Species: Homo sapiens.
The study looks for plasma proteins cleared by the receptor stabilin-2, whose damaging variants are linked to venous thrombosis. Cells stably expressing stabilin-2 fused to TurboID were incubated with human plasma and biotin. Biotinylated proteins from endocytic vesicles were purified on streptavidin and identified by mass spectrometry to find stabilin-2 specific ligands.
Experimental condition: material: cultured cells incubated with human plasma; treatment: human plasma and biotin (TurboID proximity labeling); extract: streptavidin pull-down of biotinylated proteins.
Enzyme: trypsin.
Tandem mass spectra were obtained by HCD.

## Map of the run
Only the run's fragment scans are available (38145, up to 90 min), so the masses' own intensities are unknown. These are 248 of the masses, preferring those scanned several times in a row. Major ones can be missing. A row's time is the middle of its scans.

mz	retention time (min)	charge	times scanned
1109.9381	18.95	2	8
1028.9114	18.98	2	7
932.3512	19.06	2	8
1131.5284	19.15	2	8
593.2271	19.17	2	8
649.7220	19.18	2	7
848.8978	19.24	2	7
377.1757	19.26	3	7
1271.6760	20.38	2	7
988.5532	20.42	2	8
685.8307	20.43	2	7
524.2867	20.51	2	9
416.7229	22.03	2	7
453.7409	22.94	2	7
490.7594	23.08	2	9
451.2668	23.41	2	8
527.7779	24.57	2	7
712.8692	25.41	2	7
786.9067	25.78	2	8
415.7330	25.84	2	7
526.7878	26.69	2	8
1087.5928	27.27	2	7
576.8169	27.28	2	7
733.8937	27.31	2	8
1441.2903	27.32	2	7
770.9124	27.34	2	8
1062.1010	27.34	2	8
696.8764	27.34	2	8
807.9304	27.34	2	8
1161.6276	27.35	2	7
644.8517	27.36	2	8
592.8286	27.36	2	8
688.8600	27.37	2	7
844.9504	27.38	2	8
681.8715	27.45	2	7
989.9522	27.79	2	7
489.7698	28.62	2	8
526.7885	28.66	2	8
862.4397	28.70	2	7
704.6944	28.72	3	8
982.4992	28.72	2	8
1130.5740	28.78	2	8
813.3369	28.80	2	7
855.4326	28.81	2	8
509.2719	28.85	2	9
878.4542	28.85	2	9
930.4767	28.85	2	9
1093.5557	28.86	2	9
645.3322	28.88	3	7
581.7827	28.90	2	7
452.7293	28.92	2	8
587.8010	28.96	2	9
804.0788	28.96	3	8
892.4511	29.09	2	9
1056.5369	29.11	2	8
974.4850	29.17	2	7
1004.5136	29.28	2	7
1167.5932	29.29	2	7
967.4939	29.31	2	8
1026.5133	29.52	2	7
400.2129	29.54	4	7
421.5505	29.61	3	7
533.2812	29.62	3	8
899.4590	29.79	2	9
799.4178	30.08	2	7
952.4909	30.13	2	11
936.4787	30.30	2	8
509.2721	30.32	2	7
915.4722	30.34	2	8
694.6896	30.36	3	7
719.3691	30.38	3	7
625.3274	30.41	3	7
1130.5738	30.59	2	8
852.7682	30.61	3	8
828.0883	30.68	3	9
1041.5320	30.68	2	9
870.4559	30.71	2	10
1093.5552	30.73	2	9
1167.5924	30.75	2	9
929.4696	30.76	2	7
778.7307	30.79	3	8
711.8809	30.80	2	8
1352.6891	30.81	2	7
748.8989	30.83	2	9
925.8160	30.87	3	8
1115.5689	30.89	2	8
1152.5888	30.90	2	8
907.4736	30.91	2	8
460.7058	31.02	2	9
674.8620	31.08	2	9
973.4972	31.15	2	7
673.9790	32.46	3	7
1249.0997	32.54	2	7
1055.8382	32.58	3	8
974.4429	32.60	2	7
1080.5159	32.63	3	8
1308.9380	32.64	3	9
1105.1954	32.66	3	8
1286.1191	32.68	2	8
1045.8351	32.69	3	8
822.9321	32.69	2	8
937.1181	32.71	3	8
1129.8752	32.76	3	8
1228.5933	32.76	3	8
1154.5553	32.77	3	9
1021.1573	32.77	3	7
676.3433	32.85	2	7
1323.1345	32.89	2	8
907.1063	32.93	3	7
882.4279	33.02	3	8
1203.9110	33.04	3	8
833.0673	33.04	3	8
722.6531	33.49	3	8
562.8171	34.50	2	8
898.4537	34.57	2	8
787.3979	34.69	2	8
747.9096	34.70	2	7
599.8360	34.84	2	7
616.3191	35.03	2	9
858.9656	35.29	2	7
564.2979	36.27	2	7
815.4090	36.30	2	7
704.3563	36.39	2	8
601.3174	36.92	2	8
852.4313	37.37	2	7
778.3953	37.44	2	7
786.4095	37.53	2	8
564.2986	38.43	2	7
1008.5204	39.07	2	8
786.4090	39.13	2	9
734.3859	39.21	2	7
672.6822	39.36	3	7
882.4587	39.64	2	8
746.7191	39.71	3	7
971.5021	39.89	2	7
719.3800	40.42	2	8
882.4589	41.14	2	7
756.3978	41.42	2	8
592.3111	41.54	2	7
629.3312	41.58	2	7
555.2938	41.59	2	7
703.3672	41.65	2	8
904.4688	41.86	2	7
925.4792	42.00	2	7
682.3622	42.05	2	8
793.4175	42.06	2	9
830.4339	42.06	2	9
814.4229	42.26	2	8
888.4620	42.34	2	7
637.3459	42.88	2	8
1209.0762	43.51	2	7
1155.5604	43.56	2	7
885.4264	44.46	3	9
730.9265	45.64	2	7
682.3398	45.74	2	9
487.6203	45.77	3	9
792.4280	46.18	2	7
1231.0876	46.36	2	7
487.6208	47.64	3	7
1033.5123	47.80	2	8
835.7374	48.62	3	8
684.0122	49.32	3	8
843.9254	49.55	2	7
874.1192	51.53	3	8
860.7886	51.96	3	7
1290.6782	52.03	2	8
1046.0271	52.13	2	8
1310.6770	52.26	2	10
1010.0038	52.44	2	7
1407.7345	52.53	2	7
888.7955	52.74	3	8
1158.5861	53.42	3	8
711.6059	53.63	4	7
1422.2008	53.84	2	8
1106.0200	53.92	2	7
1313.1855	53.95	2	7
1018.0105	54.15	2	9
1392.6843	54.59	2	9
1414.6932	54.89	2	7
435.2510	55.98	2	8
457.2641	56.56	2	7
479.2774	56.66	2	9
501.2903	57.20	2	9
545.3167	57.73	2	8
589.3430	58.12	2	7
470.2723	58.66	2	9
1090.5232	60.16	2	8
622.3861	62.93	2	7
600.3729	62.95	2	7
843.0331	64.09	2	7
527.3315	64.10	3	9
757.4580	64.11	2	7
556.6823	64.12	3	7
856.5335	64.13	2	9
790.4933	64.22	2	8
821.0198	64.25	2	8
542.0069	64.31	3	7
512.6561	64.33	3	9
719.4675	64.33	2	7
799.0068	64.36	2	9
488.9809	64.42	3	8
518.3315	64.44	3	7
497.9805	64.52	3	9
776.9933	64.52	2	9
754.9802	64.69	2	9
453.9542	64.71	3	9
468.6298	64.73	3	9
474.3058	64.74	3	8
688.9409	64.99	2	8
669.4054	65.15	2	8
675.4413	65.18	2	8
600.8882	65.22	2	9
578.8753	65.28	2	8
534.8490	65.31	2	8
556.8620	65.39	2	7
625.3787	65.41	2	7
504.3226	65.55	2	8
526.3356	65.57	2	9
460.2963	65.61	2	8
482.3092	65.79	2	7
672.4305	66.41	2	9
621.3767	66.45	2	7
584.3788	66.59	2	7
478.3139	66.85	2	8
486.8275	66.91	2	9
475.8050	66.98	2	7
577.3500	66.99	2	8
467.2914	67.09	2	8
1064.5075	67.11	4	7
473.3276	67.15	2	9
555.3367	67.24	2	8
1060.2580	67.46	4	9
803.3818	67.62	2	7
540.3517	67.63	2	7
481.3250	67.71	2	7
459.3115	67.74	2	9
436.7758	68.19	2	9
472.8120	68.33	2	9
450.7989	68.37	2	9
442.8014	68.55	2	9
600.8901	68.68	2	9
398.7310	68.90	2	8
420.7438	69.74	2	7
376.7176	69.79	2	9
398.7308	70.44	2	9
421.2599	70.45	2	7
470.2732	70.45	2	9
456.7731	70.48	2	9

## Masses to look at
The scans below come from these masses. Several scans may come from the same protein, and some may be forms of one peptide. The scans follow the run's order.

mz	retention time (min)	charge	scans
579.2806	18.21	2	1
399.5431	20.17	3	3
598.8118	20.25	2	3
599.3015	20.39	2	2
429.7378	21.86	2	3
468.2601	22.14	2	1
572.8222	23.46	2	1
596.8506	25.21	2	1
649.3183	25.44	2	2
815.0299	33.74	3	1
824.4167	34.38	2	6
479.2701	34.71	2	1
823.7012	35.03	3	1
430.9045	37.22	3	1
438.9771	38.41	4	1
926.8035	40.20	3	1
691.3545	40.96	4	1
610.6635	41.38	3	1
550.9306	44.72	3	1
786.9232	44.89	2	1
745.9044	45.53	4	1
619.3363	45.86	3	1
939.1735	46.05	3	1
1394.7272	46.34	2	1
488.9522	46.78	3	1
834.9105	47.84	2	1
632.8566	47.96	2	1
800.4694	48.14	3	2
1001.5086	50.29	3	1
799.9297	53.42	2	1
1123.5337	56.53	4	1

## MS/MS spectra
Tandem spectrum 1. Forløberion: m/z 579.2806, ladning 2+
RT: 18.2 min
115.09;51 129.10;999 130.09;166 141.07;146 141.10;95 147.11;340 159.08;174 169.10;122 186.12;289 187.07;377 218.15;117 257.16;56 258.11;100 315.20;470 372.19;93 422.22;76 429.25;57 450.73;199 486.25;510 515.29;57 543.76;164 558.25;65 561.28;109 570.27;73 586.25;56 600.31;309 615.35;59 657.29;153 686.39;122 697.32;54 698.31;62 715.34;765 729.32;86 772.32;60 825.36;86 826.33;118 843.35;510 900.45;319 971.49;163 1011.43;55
Ion assignments:
129.10	y1-H2O
130.09	y1-NH3
141.10	int(PA-CO)
147.11	y1
159.08	a2
169.10	int(PA)
186.12	int(GK)
187.07	b2
218.15	y2
257.16	int(AGK)
258.11	b3
315.20	y3
372.19	int(DAGK)
422.22	y8(2+)
429.25	y4
450.73	y9(2+)
486.25	y10(2+)
543.76	y11(2+)
558.25	b6
570.27	p-H2O(2+)
600.31	y6
697.32	y7-H2O
698.31	y7-NH3
715.34	y7
729.32	b8
826.33	b9-NH3
843.35	b9
900.45	y9
971.49	y10
Hits: {"ADAGKDGNNPAK": "99%"}

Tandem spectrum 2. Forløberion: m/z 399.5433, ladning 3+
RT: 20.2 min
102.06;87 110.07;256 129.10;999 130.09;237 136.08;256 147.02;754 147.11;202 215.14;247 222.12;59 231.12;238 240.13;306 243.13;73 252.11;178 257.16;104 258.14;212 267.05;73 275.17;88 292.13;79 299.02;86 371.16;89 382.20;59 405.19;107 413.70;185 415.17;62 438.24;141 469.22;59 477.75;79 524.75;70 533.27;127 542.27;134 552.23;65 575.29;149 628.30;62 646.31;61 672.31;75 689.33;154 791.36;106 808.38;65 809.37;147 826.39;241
Ion assignments:
102.06	immonium E
110.07	immonium H
129.10	y1-H2O
130.09	y1-NH3
136.08	immonium Y
147.11	y1
215.14	a2
243.13	b2
252.11	int(HN)
257.16	y2-H2O
258.14	y2-NH3
275.17	y2
292.13	int(YQ)
405.19	y6-NH3(2+)
413.70	y6(2+)
415.17	int(NHY)
438.24	y3
477.75	y7(2+)
533.27	y8-H2O(2+)
542.27	y8(2+)
552.23	int(HNHY)
575.29	y4
672.31	y5-NH3
689.33	y5
809.37	y6-NH3
826.39	y6
Hits: {"IEKHNHYQK": "99%"}

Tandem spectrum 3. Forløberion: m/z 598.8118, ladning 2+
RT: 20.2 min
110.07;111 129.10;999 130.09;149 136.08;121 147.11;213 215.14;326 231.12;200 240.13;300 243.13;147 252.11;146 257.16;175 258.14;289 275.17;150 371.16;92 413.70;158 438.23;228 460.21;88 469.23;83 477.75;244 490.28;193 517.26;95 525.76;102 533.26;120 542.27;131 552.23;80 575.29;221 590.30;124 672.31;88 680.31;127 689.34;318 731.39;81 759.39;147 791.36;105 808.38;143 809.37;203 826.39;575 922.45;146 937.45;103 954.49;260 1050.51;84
Same neutral mass as scan 2, at another charge and at about the same time. Recurring here: that scan's y2, y3, y4, y5, y6, y6(2+), y7(2+) and y8(2+).
Ion assignments:
110.07	immonium H
129.10	y1-H2O
130.09	y1-NH3
136.08	immonium Y
147.11	y1
215.14	a2
243.13	b2
252.11	int(HN)
257.16	y2-H2O
258.14	y2-NH3
275.17	y2
413.70	y6(2+)
438.23	y3
469.23	y7-NH3(2+)
477.75	y7(2+)
490.28	b4-H2O
525.76	b8(2+)
533.26	y8-H2O(2+)
542.27	y8(2+)
552.23	int(HNHY)
575.29	y4
590.30	p-NH3(2+)
672.31	y5-NH3
689.34	y5
731.39	a6
759.39	b6
809.37	y6-NH3
826.39	y6
922.45	b7
954.49	y7
1050.51	b8
Hits: {"IEKHNHYQK": "99%"}

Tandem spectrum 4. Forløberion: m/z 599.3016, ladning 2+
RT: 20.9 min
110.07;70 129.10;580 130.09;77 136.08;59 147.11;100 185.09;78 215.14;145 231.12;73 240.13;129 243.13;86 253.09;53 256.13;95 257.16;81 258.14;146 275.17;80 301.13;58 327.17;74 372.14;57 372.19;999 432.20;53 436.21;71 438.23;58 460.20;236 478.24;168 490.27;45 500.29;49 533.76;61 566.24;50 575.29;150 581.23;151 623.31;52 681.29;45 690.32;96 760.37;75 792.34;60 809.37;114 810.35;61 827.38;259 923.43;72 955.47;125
Compared with scan 3, this peptide measures about 0.98 Da heavier. Shared peaks include scan 3's b2, y1, y2, y3 and y4. Moved by the same mass: scan 3's b6 to 760.37, b7 to 923.43, y5 to 690.32, y6 to 827.38, y7 to 955.47.
Ion assignments:
110.07	immonium H
129.10	y1-H2O
130.09	y1-NH3
136.08	immonium Y
147.11	y1
215.14	a2
243.13	b2
257.16	y2-H2O
258.14	y2-NH3
275.17	y2
438.23	y3
478.24	y7(2+)
490.27	b4-H2O
533.76	y8-H2O(2+)
575.29	y4
623.31	b5
690.32	y5
760.37	b6
810.35	y6-NH3
827.38	y6
923.43	b7
955.47	y7
Hits: {"IEKHN[+0.9840]HYQK": "99%"}

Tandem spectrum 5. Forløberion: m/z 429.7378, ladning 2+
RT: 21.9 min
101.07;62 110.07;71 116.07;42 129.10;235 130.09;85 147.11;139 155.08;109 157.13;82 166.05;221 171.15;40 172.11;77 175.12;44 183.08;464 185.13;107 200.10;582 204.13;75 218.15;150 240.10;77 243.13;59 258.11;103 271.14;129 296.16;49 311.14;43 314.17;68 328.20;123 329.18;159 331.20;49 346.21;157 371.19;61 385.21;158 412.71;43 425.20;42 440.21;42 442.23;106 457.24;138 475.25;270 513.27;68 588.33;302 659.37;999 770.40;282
Ion assignments:
101.07	immonium Q
129.10	y1-H2O
130.09	y1-NH3
147.11	y1
157.13	int(AL-CO)
172.11	a2
183.08	b2-NH3
185.13	int(AL)
200.10	b2
218.15	y2
240.10	int(EQ-H2O)
243.13	int(LE)
258.11	int(EQ)
271.14	b3
296.16	int(ALE-H2O)
314.17	int(ALE)
328.20	y3-H2O
329.18	y3-NH3
346.21	y3
371.19	int(LEQ)
385.21	y7-H2O(2+)
442.23	int(QALE)
457.24	y4-H2O
475.25	y4
513.27	b5
588.33	y5
659.37	y6
770.40	y7-NH3
Hits: {"AQALEQAK": "99%"}

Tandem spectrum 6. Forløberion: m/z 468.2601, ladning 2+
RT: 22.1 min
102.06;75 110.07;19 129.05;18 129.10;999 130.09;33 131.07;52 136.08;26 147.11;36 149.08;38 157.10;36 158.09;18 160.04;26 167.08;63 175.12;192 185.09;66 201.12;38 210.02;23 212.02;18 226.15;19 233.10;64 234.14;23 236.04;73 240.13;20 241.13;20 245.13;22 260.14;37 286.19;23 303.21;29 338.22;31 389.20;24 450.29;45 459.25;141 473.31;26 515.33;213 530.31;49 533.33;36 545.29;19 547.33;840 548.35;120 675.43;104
Ion assignments:
102.06	a1
158.09	y1-NH3
175.12	y1
226.15	int(KP)
233.10	a2
245.13	int(PF)
260.14	int(MK)
286.19	y2-NH3
303.21	y2
338.22	y5(2+)
459.25	p-H2O(2+)
530.31	y4-NH3
547.33	y4
675.43	y5
Hits: {"EMKPFKR": "99%"}

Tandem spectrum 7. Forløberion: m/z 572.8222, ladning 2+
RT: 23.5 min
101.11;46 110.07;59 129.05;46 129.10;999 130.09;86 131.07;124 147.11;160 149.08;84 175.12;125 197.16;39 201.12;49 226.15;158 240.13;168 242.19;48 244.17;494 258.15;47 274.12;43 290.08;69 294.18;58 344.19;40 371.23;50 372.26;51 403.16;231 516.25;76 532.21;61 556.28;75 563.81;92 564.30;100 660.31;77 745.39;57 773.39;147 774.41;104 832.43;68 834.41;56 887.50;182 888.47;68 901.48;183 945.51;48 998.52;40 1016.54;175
Ion assignments:
101.11	a1
129.10	y1-H2O
130.09	y1-NH3
147.11	y1
226.15	y2-H2O
240.13	b2-H2O
242.19	int(LK)
244.17	y2
258.15	b2
274.12	int(LC[+57.0215])
290.08	int(C[+57.0215]E)
371.23	b3
372.26	y3
403.16	int(ELC[+57.0215])
516.25	int(LC[+57.0215]EL)
532.21	int(ELC[+57.0215]E)
564.30	p-NH3(2+)
660.31	b5
745.39	a6
773.39	b6
774.41	y6
887.50	y7
901.48	b7
1016.54	y8
Hits: {"KELC[+57.0215]ELKPK": "99%"}

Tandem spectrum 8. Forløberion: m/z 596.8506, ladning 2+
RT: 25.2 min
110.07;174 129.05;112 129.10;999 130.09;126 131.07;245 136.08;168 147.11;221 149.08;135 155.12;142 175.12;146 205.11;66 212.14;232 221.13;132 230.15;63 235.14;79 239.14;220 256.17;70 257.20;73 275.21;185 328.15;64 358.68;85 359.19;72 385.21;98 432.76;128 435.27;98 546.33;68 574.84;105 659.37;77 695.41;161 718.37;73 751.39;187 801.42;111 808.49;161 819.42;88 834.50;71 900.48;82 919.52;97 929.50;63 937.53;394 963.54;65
Ion assignments:
129.10	y1-H2O
130.09	y1-NH3
136.08	immonium Y
147.11	y1
239.14	b2-NH3
256.17	b2
257.20	y2-H2O
275.21	y2
385.21	b3
695.41	y6
718.37	b6
801.42	b7-H2O
808.49	y7
819.42	b7
900.48	b8-H2O
919.52	y8-H2O
937.53	y8
Hits: {"[+26.0157]-TKELGYTVKK": "65%"}

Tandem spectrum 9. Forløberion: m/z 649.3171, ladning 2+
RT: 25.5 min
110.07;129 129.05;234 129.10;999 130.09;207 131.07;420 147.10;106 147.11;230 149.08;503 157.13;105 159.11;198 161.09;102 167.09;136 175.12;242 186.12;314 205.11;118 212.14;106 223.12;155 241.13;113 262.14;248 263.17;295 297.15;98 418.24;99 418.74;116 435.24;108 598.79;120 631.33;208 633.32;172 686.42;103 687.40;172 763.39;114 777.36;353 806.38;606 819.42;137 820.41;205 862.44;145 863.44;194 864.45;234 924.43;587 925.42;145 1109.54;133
Ion assignments:
129.10	y1-H2O
130.09	y1-NH3
147.11	y1
161.09	a2
262.14	y2
598.79	y11(2+)
633.32	y5
777.36	y7
924.43	y8
1109.54	y10
Hits: {"TSGKFSGEELDK": "99%"}

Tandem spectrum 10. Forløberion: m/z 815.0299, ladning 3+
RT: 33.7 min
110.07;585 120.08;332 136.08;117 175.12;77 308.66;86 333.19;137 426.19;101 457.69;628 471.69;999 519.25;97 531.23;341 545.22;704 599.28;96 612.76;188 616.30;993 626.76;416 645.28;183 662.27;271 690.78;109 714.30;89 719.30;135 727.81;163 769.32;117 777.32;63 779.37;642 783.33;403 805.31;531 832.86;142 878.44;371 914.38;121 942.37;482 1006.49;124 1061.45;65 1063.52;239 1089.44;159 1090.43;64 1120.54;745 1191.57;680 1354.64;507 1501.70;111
Ion assignments:
110.07	immonium H
120.08	immonium F
136.08	immonium Y
175.12	y1
308.66	y6(2+)
333.19	y3
471.69	b7(2+)
519.25	y5
545.22	b8(2+)
599.28	y6-NH3
616.30	y6
626.76	b9(2+)
645.28	b5
662.27	b10(2+)
690.78	b11(2+)
719.30	b12(2+)
777.32	a6
779.37	y7
783.33	b13(2+)
805.31	b6
832.86	b14(2+)
878.44	y8
914.38	a7
942.37	b7
1006.49	y9
1061.45	a8
1063.52	y10
1089.44	b8
1120.54	y11
1191.57	y12
1354.64	y13
1501.70	y14
Hits: {"TREEEC[+57.0215]HFYAGGQVYPGEASR": "99%"}

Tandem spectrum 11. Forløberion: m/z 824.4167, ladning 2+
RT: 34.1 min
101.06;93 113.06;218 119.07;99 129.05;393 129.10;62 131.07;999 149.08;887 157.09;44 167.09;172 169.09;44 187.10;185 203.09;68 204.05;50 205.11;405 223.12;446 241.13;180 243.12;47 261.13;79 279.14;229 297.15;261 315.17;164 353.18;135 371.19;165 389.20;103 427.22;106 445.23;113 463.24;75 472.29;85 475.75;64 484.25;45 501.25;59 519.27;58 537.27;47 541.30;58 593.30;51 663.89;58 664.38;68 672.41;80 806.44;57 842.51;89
Ion assignments: nothing assigned
Hits: no confident match

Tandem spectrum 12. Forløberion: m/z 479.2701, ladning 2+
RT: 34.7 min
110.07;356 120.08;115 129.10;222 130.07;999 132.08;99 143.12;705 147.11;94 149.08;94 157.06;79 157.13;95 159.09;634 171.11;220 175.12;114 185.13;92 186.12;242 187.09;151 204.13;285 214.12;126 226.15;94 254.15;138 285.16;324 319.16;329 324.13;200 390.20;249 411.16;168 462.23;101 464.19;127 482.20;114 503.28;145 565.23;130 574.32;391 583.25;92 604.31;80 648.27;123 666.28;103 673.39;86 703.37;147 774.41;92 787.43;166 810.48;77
Ion assignments:
129.10	y1-H2O
143.12	a2
147.11	y1
171.11	b2
285.16	b3
503.28	y4
574.32	y5
673.39	y6
787.43	y7
Hits: {"GLNVAEVQK": "99%"}

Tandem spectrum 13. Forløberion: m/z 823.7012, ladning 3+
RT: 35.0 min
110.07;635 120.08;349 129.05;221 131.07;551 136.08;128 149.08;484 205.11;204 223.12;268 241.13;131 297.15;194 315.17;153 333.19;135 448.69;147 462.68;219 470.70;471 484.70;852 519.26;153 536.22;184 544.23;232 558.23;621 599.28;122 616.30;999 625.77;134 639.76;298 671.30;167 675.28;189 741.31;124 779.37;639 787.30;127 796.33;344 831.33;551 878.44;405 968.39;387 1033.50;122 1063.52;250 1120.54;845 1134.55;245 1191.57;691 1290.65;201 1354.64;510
Compared with scan 10, the neutral mass is about 26.01 Da heavier. The peaks in common include that scan's y5, y6, y7, y8, y10, y11, y12 and y13. Shifted by that mass, divided by the ion's charge: that scan's b5 to 671.30, b6 to 831.33, b7 to 968.39, b7(2+) to 484.70, b8(2+) to 558.23.
Ion assignments:
110.07	immonium H
120.08	immonium F
136.08	immonium Y
333.19	y3
484.70	b7(2+)
519.26	y5
544.23	int(REEE)
558.23	b8(2+)
599.28	y6-NH3
616.30	y6
639.76	b9(2+)
671.30	b5
675.28	b10(2+)
779.37	y7
796.33	b13(2+)
831.33	b6
878.44	y8
968.39	b7
1063.52	y10
1120.54	y11
1191.57	y12
1354.64	y13
Hits: {"[+26.0157]-TREEEC[+57.0215]HFYAGGQVYPGEASR": "60%"}

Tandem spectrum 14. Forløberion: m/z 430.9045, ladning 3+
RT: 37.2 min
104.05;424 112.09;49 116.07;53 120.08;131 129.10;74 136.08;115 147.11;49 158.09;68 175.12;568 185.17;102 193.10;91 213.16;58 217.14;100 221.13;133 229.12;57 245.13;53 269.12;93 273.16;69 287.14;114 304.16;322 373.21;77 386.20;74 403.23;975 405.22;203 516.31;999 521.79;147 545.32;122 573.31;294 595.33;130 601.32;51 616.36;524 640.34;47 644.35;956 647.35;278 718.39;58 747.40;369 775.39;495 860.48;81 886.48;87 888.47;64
Ion assignments:
104.05	immonium M
112.09	immonium R-NH3
120.08	immonium F
158.09	y1-NH3
175.12	y1
185.17	int(LV-CO)
213.16	int(LV)
217.14	int(ML-CO)
221.13	a2
229.12	int(VE)
245.13	int(ML)
287.14	y2-NH3
304.16	y2
386.20	y3-NH3
403.23	y3
405.22	b3
516.31	y4
521.79	y9(2+)
545.32	a5
573.31	b5
595.33	y10(2+)
616.36	a6
644.35	b6
647.35	y5
718.39	y6
747.40	a7
775.39	b7
860.48	a8
886.48	y8
888.47	b8
Hits: {"TFRPAAMLVER": "99%"}

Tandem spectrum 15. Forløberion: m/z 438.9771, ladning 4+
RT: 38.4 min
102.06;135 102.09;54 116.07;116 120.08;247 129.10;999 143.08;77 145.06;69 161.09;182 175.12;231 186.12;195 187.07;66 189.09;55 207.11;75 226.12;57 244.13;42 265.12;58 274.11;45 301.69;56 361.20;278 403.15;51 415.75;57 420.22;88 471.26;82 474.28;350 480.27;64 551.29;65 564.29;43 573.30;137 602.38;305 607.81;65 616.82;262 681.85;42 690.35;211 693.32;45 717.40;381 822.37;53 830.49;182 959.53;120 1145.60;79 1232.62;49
Against scan 9, the neutral mass is about 455.26 Da heavier. Shifted by that mass: that scan's y1 to 602.38 (y4 here), y2 to 717.40 (y5 here), y7 to 1232.62 (y10 here).
Ion assignments:
102.06	immonium E
120.08	immonium F
145.06	int(SG)
161.09	a2
175.12	y1
186.12	int(GK)
187.07	int(GE)
189.09	b2
244.13	int(DK)
274.11	int(SGE)
301.69	y4(2+)
361.20	y2
415.75	y6(2+)
420.22	int(SGKF)
471.26	y7-H2O(2+)
474.28	y3
480.27	y7(2+)
551.29	y14(3+)
573.30	y9(2+)
602.38	y4
607.81	y10-H2O(2+)
616.82	y10(2+)
690.35	y11(2+)
717.40	y5
830.49	y6
959.53	y7
1145.60	y9
1232.62	y10
Hits: {"TSGKFSGEELDKLWR": "99%"}

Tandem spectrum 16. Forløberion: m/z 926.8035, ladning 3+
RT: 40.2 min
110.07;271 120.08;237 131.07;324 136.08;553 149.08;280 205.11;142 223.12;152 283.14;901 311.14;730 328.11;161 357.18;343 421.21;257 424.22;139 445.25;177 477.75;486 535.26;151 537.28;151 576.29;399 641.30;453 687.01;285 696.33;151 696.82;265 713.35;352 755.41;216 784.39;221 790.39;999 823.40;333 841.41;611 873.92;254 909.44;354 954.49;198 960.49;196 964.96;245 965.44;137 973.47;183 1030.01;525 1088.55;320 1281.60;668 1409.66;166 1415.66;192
Ion assignments:
110.07	immonium H
755.41	y7
Hits: {"TEEIH[+15.9949]ENVISPSDLSDIKGSVLHSR": "20%", "TEEIHENVISP[+15.9949]SDLSDIKGSVLHSR": "15%"}

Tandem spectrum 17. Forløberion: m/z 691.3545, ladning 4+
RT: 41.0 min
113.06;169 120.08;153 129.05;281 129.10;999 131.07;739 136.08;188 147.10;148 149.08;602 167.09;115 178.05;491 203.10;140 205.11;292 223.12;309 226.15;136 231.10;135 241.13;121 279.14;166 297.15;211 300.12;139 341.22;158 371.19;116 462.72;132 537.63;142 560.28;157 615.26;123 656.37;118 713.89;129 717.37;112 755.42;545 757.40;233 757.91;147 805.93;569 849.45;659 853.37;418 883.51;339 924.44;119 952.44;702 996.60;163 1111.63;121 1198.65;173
Ion assignments:
203.10	a2
231.10	b2
300.12	int(PSD)
537.63	y15(3+)
615.26	int(PSDLSD)
656.37	y12(2+)
713.89	y13(2+)
755.42	y7
757.40	y14(2+)
805.93	y15(2+)
849.45	y16(2+)
853.37	b7
883.51	y8
924.44	a8
952.44	b8
996.60	y9
1111.63	y10
1198.65	y11
Hits: {"TEEIHENVISPSDLSDIKGSVLHSR": "99%"}

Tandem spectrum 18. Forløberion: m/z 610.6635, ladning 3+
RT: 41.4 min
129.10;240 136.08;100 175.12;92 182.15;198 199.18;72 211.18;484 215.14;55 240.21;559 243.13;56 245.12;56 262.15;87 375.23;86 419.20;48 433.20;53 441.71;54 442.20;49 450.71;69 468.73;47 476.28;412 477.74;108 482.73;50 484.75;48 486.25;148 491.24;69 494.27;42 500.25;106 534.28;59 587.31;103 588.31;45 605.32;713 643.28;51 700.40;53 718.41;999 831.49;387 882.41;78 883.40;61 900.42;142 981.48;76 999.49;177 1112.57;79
Ion assignments:
136.08	immonium Y
175.12	y1
215.14	int(TL)
243.13	int(LE)
245.12	y2-NH3
262.15	y2
375.23	y3
441.71	b7-H2O(2+)
442.20	b7-NH3(2+)
450.71	b7(2+)
476.28	y4
491.24	b8-H2O(2+)
494.27	b4
500.25	b8(2+)
587.31	y5-H2O
605.32	y5
700.40	y6-H2O
718.41	y6
831.49	y7
882.41	b7-H2O
883.40	b7-NH3
900.42	b7
981.48	b8-H2O
999.49	b8
1112.57	b9
Hits: {"EKVHEYNVLLETLSR": "99%"}

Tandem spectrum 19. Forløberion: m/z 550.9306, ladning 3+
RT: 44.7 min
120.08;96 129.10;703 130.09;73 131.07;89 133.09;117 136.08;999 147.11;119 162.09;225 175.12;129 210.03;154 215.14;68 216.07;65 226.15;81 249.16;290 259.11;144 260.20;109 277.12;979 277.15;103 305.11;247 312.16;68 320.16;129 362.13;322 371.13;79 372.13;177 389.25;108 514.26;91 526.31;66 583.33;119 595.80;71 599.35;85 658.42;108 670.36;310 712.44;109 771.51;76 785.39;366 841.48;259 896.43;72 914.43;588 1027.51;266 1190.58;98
Ion assignments:
136.08	immonium Y
175.12	y1
215.14	int(TL)
249.16	int(YL-CO)
277.12	a2
277.15	int(YL)
305.11	b2
320.16	int(YGV)
362.13	b3
389.25	y3
514.26	y9(2+)
526.31	y4
583.33	y5
595.80	y10(2+)
670.36	y6
785.39	y7
896.43	y8-H2O
914.43	y8
1027.51	y9
1190.58	y10
Hits: {"[+26.0157]-DYGVYLEDSGHTLR": "85%"}

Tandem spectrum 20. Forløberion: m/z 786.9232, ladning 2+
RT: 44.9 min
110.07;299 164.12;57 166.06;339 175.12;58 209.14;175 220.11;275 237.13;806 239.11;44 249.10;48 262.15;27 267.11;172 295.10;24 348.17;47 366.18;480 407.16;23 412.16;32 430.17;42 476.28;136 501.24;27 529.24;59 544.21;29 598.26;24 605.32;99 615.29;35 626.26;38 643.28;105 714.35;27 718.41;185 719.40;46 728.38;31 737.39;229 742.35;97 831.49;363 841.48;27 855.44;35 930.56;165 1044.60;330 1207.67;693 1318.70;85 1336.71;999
Against scan 18, the neutral mass is about 257.14 Da lighter. Recurring here: that scan's y1, y2, y4, y5, y6 and y7. Moved by the same mass: that scan's b4 to 237.13 (b2 here), b7 to 643.28 (b5 here), b8 to 742.35 (b6 here), b9 to 855.44 (b7 here).
Ion assignments:
110.07	immonium H
175.12	y1
209.14	a2
237.13	b2
239.11	int(HE-CO)
249.10	int(HE-H2O)
262.15	y2
267.11	int(HE)
348.17	b3-H2O
366.18	b3
407.16	int(EYN)
412.16	int(HEY-H2O)
430.17	int(HEY)
476.28	y4
501.24	a4
529.24	b4
544.21	int(HEYN)
605.32	y5
615.29	a5
626.26	b5-NH3
643.28	b5
714.35	a6
718.41	y6
728.38	y12-H2O(2+)
737.39	y12(2+)
742.35	b6
831.49	y7
855.44	b7
930.56	y8
1044.60	y9
1207.67	y10
1318.70	y11-H2O
1336.71	y11
Hits: {"VHEYNVLLETLSR": "99%"}

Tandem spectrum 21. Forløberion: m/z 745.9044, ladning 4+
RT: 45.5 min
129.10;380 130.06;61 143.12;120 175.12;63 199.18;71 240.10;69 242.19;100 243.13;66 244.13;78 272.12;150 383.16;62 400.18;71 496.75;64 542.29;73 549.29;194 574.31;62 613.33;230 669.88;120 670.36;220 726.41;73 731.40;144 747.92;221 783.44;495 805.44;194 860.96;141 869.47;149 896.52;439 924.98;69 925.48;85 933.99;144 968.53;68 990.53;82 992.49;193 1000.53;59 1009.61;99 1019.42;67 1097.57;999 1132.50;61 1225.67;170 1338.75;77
Ion assignments:
175.12	y1
383.16	int(LDGN[-17.0265])
783.44	y7
896.52	y8
1225.67	y11
Hits: {"FKPTLSQQQKSPEQQETVLDGN[-17.0265]LIIR": "35%"}

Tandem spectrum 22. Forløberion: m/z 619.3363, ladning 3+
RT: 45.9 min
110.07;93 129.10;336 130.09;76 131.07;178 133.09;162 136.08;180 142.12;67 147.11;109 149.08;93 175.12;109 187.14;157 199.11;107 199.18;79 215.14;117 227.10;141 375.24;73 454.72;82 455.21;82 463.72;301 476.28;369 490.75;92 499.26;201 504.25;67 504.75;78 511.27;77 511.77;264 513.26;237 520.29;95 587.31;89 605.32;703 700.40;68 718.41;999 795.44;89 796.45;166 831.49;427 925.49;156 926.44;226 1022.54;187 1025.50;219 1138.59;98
Relative to scan 18, the neutral mass is about 26.02 Da heavier. Recurring here: that scan's y1, y3, y4, y5, y6 and y7. Moved by the same mass, divided by the ion's charge: scan 18's b4 to 520.29, b7 to 926.44, b7(2+) to 463.72, b8 to 1025.50, b8(2+) to 513.26.
Ion assignments:
110.07	immonium H
136.08	immonium Y
175.12	y1
187.14	int(TL-CO)
215.14	int(TL)
375.24	y3
454.72	b7-H2O(2+)
455.21	b7-NH3(2+)
463.72	b7(2+)
476.28	y4
504.25	b8-H2O(2+)
504.75	b8-NH3(2+)
513.26	b8(2+)
520.29	b4
587.31	y5-H2O
605.32	y5
700.40	y6-H2O
718.41	y6
831.49	y7
926.44	b7
1025.50	b8
1138.59	b9
Hits: {"[+26.0157]-EKVHEYNVLLETLSR": "65%"}

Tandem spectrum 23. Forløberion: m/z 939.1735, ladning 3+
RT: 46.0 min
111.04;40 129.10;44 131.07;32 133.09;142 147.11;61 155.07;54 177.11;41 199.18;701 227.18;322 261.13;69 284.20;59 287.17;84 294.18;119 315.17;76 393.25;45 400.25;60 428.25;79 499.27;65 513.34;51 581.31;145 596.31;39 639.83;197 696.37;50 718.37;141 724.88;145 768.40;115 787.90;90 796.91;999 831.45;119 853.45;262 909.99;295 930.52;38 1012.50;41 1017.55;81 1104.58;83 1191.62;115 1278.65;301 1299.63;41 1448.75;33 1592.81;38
Ion assignments: nothing assigned
Hits: unidentified

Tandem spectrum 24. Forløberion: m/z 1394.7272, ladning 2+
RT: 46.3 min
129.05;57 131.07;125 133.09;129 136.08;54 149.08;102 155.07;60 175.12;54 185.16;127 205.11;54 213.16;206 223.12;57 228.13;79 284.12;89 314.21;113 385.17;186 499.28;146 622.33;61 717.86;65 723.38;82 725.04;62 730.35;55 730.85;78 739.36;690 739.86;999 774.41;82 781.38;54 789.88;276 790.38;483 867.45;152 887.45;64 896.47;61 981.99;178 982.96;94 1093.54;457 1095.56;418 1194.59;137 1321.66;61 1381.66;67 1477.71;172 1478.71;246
Ion assignments:
175.12	y1
284.12	int(PGE)
314.21	int(LVT)
385.17	int(TPGE)
622.33	y6
723.38	y7
730.35	y14-H2O(2+)
730.85	y14-H2O(2+) M+1
739.36	y14(2+)
739.86	y14(2+) M+1
781.38	y15-NH3(2+)
789.88	y15(2+)
790.38	y15(2+) M+1
887.45	y17-NH3(2+)
1093.54	y10
1194.59	y11
1477.71	y14
1478.71	y14 M+1
Hits: {"GQVLDVVERLVTPGETPSWTGSGFVR with an M+2 precursor": "85%"}

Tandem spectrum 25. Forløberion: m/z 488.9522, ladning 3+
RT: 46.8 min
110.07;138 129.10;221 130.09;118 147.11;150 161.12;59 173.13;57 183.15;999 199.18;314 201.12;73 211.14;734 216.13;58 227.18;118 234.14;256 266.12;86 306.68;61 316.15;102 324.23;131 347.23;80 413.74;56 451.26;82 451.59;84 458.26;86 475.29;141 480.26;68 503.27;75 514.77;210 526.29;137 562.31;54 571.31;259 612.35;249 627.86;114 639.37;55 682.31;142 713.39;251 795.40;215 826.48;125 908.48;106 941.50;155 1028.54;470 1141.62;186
Ion assignments:
110.07	immonium H
129.10	y1-H2O
130.09	y1-NH3
147.11	y1
173.13	int(LS-CO)
183.15	a2
199.18	int(LL-CO)
201.12	int(LS)
211.14	b2
216.13	y2-H2O
227.18	int(LL)
234.14	y2
266.12	int(HQ)
306.68	y5(2+)
316.15	int(LSD)
324.23	b3
347.23	y3
413.74	y7(2+)
451.26	y12(3+)
451.59	y12(3+) M+1
458.26	y4-NH3
475.29	y4
480.26	int(LTHQ)
514.77	y9(2+)
526.29	int(PLLSD)
562.31	y10-H2O(2+)
571.31	y10(2+)
612.35	y5
627.86	y11(2+)
639.37	b6
713.39	y6
826.48	y7
941.50	y8
1028.54	y9
1141.62	y10
Hits: {"IPLLSDLTHQISK": "99%"}

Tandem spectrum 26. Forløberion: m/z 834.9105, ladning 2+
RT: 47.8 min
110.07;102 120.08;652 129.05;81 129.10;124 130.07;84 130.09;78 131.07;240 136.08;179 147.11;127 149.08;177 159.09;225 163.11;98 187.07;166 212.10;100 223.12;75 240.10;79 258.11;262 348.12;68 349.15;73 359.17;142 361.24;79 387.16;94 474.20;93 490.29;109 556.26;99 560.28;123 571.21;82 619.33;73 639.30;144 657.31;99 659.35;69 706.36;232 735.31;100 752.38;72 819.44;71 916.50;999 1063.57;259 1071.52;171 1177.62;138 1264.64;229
Ion assignments:
120.08	immonium F
129.10	y1-H2O
130.09	y1-NH3
147.11	y1
187.07	b2
240.10	b3-H2O
258.11	b3
349.15	int(FSN)
359.17	int(NFP)
361.24	y3
387.16	b4-H2O
474.20	b5-H2O
490.29	y4
556.26	int(PISEE)
619.33	y5
657.31	int(PISEET)
706.36	y6
735.31	b7-H2O
819.44	y7
916.50	y8
1063.57	y9
1177.62	y10
1264.64	y11
Hits: {"EGAFSNFPISEETIK": "99%"}

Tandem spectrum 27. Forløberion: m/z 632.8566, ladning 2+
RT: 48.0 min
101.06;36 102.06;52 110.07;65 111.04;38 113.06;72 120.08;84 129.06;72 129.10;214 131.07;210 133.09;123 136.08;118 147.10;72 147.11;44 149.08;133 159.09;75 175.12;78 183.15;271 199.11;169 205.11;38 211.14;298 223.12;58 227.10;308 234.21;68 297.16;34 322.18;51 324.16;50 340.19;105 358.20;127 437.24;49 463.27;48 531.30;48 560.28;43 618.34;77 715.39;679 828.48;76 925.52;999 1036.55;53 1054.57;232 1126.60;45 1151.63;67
Ion assignments:
102.06	immonium E
159.09	immonium W
175.12	y1
183.15	a2
199.11	int(PE-CO)
211.14	b2
227.10	int(PE)
322.18	b3-H2O
324.16	int(PEP)
340.19	b3
358.20	y6(2+)
437.24	b4
463.27	y8(2+)
531.30	y4
618.34	y5
715.39	y6
828.48	y7
925.52	y8
1036.55	y9-H2O
1054.57	y9
1151.63	y10
Hits: {"LPEPLPSWVAR": "99%"}

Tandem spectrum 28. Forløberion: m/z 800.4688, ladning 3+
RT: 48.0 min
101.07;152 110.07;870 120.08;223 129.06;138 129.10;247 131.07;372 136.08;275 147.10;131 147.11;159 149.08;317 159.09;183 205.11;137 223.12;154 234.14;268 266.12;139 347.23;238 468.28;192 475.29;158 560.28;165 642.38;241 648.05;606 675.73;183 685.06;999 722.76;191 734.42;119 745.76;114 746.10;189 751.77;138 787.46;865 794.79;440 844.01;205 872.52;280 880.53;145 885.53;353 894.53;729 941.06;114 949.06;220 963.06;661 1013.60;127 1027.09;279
Compared with scan 25, this peptide measures about 934.55 Da heavier. The peaks in common include that scan's y1, y2, y3 and y4.
Ion assignments:
101.07	immonium Q
110.07	immonium H
129.10	y1-H2O
147.11	y1
234.14	y2
266.12	int(HQ)
347.23	y3
468.28	b9(2+)
475.29	y4
787.46	b15(2+)
794.79	p-NH3(3+)
844.01	b16(2+)
885.53	b17-H2O(2+)
894.53	b17(2+)
963.06	b18(2+)
1027.09	b19(2+)
Hits: {"RQGGLGPIRIPLLSDLTHQISK": "90%"}

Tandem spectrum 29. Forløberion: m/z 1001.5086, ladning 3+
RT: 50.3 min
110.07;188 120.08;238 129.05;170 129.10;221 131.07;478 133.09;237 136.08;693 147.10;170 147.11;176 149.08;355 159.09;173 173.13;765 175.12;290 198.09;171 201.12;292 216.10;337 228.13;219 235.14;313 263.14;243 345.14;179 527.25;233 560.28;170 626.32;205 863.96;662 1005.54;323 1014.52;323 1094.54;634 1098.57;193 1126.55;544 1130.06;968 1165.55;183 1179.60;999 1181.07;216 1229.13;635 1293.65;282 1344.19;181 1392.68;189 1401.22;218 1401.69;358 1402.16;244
Ion assignments:
110.07	immonium H
120.08	immonium F
159.09	immonium W
173.13	a2
175.12	y1
198.09	int(NT-H2O)
201.12	b2
216.10	int(NT)
228.13	int(IN)
345.14	int(NTE)
527.25	b5-H2O
626.32	b6-H2O
863.96	y14(2+)
1014.52	y17(2+)
1094.54	y18(2+)
1130.06	y19(2+)
1179.60	y20(2+)
1229.13	y21(2+)
1293.65	y22(2+)
1344.19	y23(2+)
1392.68	y24-NH3(2+)
1401.22	y24(2+)
Hits: {"SINTEVVAC[+57.0215]SVDSQFTHLAWINTPRR with an M+1 precursor": "90%"}

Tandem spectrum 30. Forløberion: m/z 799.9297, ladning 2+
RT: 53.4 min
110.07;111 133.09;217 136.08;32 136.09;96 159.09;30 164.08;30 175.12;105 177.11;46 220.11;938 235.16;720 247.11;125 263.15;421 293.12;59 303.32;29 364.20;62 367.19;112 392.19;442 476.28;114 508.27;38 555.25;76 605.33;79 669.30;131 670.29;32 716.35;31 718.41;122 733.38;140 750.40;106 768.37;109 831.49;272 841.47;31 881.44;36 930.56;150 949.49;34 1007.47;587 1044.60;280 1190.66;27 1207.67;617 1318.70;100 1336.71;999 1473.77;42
Against scan 20, this peptide measures about 26.01 Da heavier. The peaks in common include scan 20's y4, y5, y6, y7, y8, y9, y10 and y11. Shifted by that mass: that scan's b2 to 263.15, b3 to 392.19, b4 to 555.25, b5 to 669.30, b6 to 768.37.
Ion assignments:
110.07	immonium H
136.08	immonium Y
175.12	y1
235.16	a2
263.15	b2
364.20	a3
392.19	b3
476.28	y4
555.25	b4
605.33	y5
669.30	b5
718.41	y6
768.37	b6
831.49	y7
930.56	y8
1044.60	y9
1207.67	y10
1318.70	y11-H2O
1336.71	y11
1473.77	y12
Hits: {"[+26.0157]-VHEYNVLLETLSR": "85%"}

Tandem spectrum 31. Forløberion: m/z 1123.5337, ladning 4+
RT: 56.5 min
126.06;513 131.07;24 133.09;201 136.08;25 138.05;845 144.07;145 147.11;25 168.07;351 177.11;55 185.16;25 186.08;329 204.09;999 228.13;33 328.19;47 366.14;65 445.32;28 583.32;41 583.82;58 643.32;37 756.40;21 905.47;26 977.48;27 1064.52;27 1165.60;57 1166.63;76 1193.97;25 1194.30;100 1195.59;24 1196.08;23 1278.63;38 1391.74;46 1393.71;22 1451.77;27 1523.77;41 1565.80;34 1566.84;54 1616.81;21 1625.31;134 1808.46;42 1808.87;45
Ion assignments: nothing assigned
Hits: no reliable match

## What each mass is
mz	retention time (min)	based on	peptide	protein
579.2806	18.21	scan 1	ADAGKDGNNPAK	HMGN4
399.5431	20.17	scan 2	IEKHNHYQK	LRPAP1
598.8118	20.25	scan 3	IEKHNHYQK	LRPAP1
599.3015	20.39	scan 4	IEKHN[+0.9840]HYQK	LRPAP1
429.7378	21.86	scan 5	AQALEQAK	SMOC1
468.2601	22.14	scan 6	EMKPFKR	SMOC1
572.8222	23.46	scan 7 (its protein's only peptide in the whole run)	KELC[+57.0215]ELKPK	CHORDC1 (rests on one peptide)
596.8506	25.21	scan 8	[+26.0157]-TKELGYTVKK (uncertain)	LRPAP1, if the peptide is right
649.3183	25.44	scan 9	TSGKFSGEELDK	LRPAP1
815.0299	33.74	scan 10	TREEEC[+57.0215]HFYAGGQVYPGEASR	PRDX4
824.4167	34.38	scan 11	unknown	-
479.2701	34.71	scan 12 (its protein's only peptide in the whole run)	GLNVAEVQK	SLIT1 (rests on one peptide)
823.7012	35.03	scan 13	[+26.0157]-TREEEC[+57.0215]HFYAGGQVYPGEASR (uncertain)	PRDX4, if the peptide is right
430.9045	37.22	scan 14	TFRPAAMLVER	LAMB2 (or a close relative)
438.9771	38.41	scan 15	TSGKFSGEELDKLWR	LRPAP1
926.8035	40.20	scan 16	TEEIH[+15.9949]ENVISPSDLSDIKGSVLHSR (only a guess)	LRPAP1, if the peptide is right
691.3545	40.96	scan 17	TEEIHENVISPSDLSDIKGSVLHSR	LRPAP1
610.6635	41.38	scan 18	EKVHEYNVLLETLSR	LRPAP1
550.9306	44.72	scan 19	[+26.0157]-DYGVYLEDSGHTLR	PRDX4
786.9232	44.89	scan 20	VHEYNVLLETLSR	LRPAP1
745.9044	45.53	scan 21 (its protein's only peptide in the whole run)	FKPTLSQQQKSPEQQETVLDGN[-17.0265]LIIR (only a guess)	ITIH4, if the peptide is right (rests on one peptide)
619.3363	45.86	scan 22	[+26.0157]-EKVHEYNVLLETLSR (uncertain)	LRPAP1, if the peptide is right
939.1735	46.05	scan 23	unknown	-
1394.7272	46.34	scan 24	GQVLDVVERLVTPGETPSWTGSGFVR with an M+2 precursor	LAMB2
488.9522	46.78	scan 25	IPLLSDLTHQISK	PRDX4
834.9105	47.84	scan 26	EGAFSNFPISEETIK	DDX21 (or a close relative)
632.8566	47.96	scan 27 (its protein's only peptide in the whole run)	LPEPLPSWVAR	LRIG3 (rests on one peptide)
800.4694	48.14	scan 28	RQGGLGPIRIPLLSDLTHQISK	PRDX4
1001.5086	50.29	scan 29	SINTEVVAC[+57.0215]SVDSQFTHLAWINTPRR with an M+1 precursor	PRDX4
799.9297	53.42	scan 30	[+26.0157]-VHEYNVLLETLSR	LRPAP1
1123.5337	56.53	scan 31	unknown	-

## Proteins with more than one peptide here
- Scans 2, 3, 4, 9, 15, 17, 18, 20 and 30: 6 peptides of Alpha-2-macroglobulin receptor-associated protein (LRPAP1, P30533). These scans cover residues 160-174, 181-220 and 288-296 of its 357 residues. Scans 8, 16 and 22 may belong here too.
- Scans 5 and 6: 2 peptides of SPARC-related modular calcium-binding protein 1 (SMOC1, Q9H4F8). These scans cover residues 100-107 and 383-389 of its 434 residues.
- Scans 10, 19, 25, 28 and 29: 5 peptides of Peroxiredoxin-4 (PRDX4, Q13162). These scans cover residues 46-66 and 140-200 of its 271 residues. Scan 13 may belong here too.
- Scans 14 and 24: 2 peptides of Laminin subunit beta-2 (LAMB2, P55268). These scans cover residues 154-164 and 576-601 of its 1798 residues. 1 of the peptides could also come from a close relative.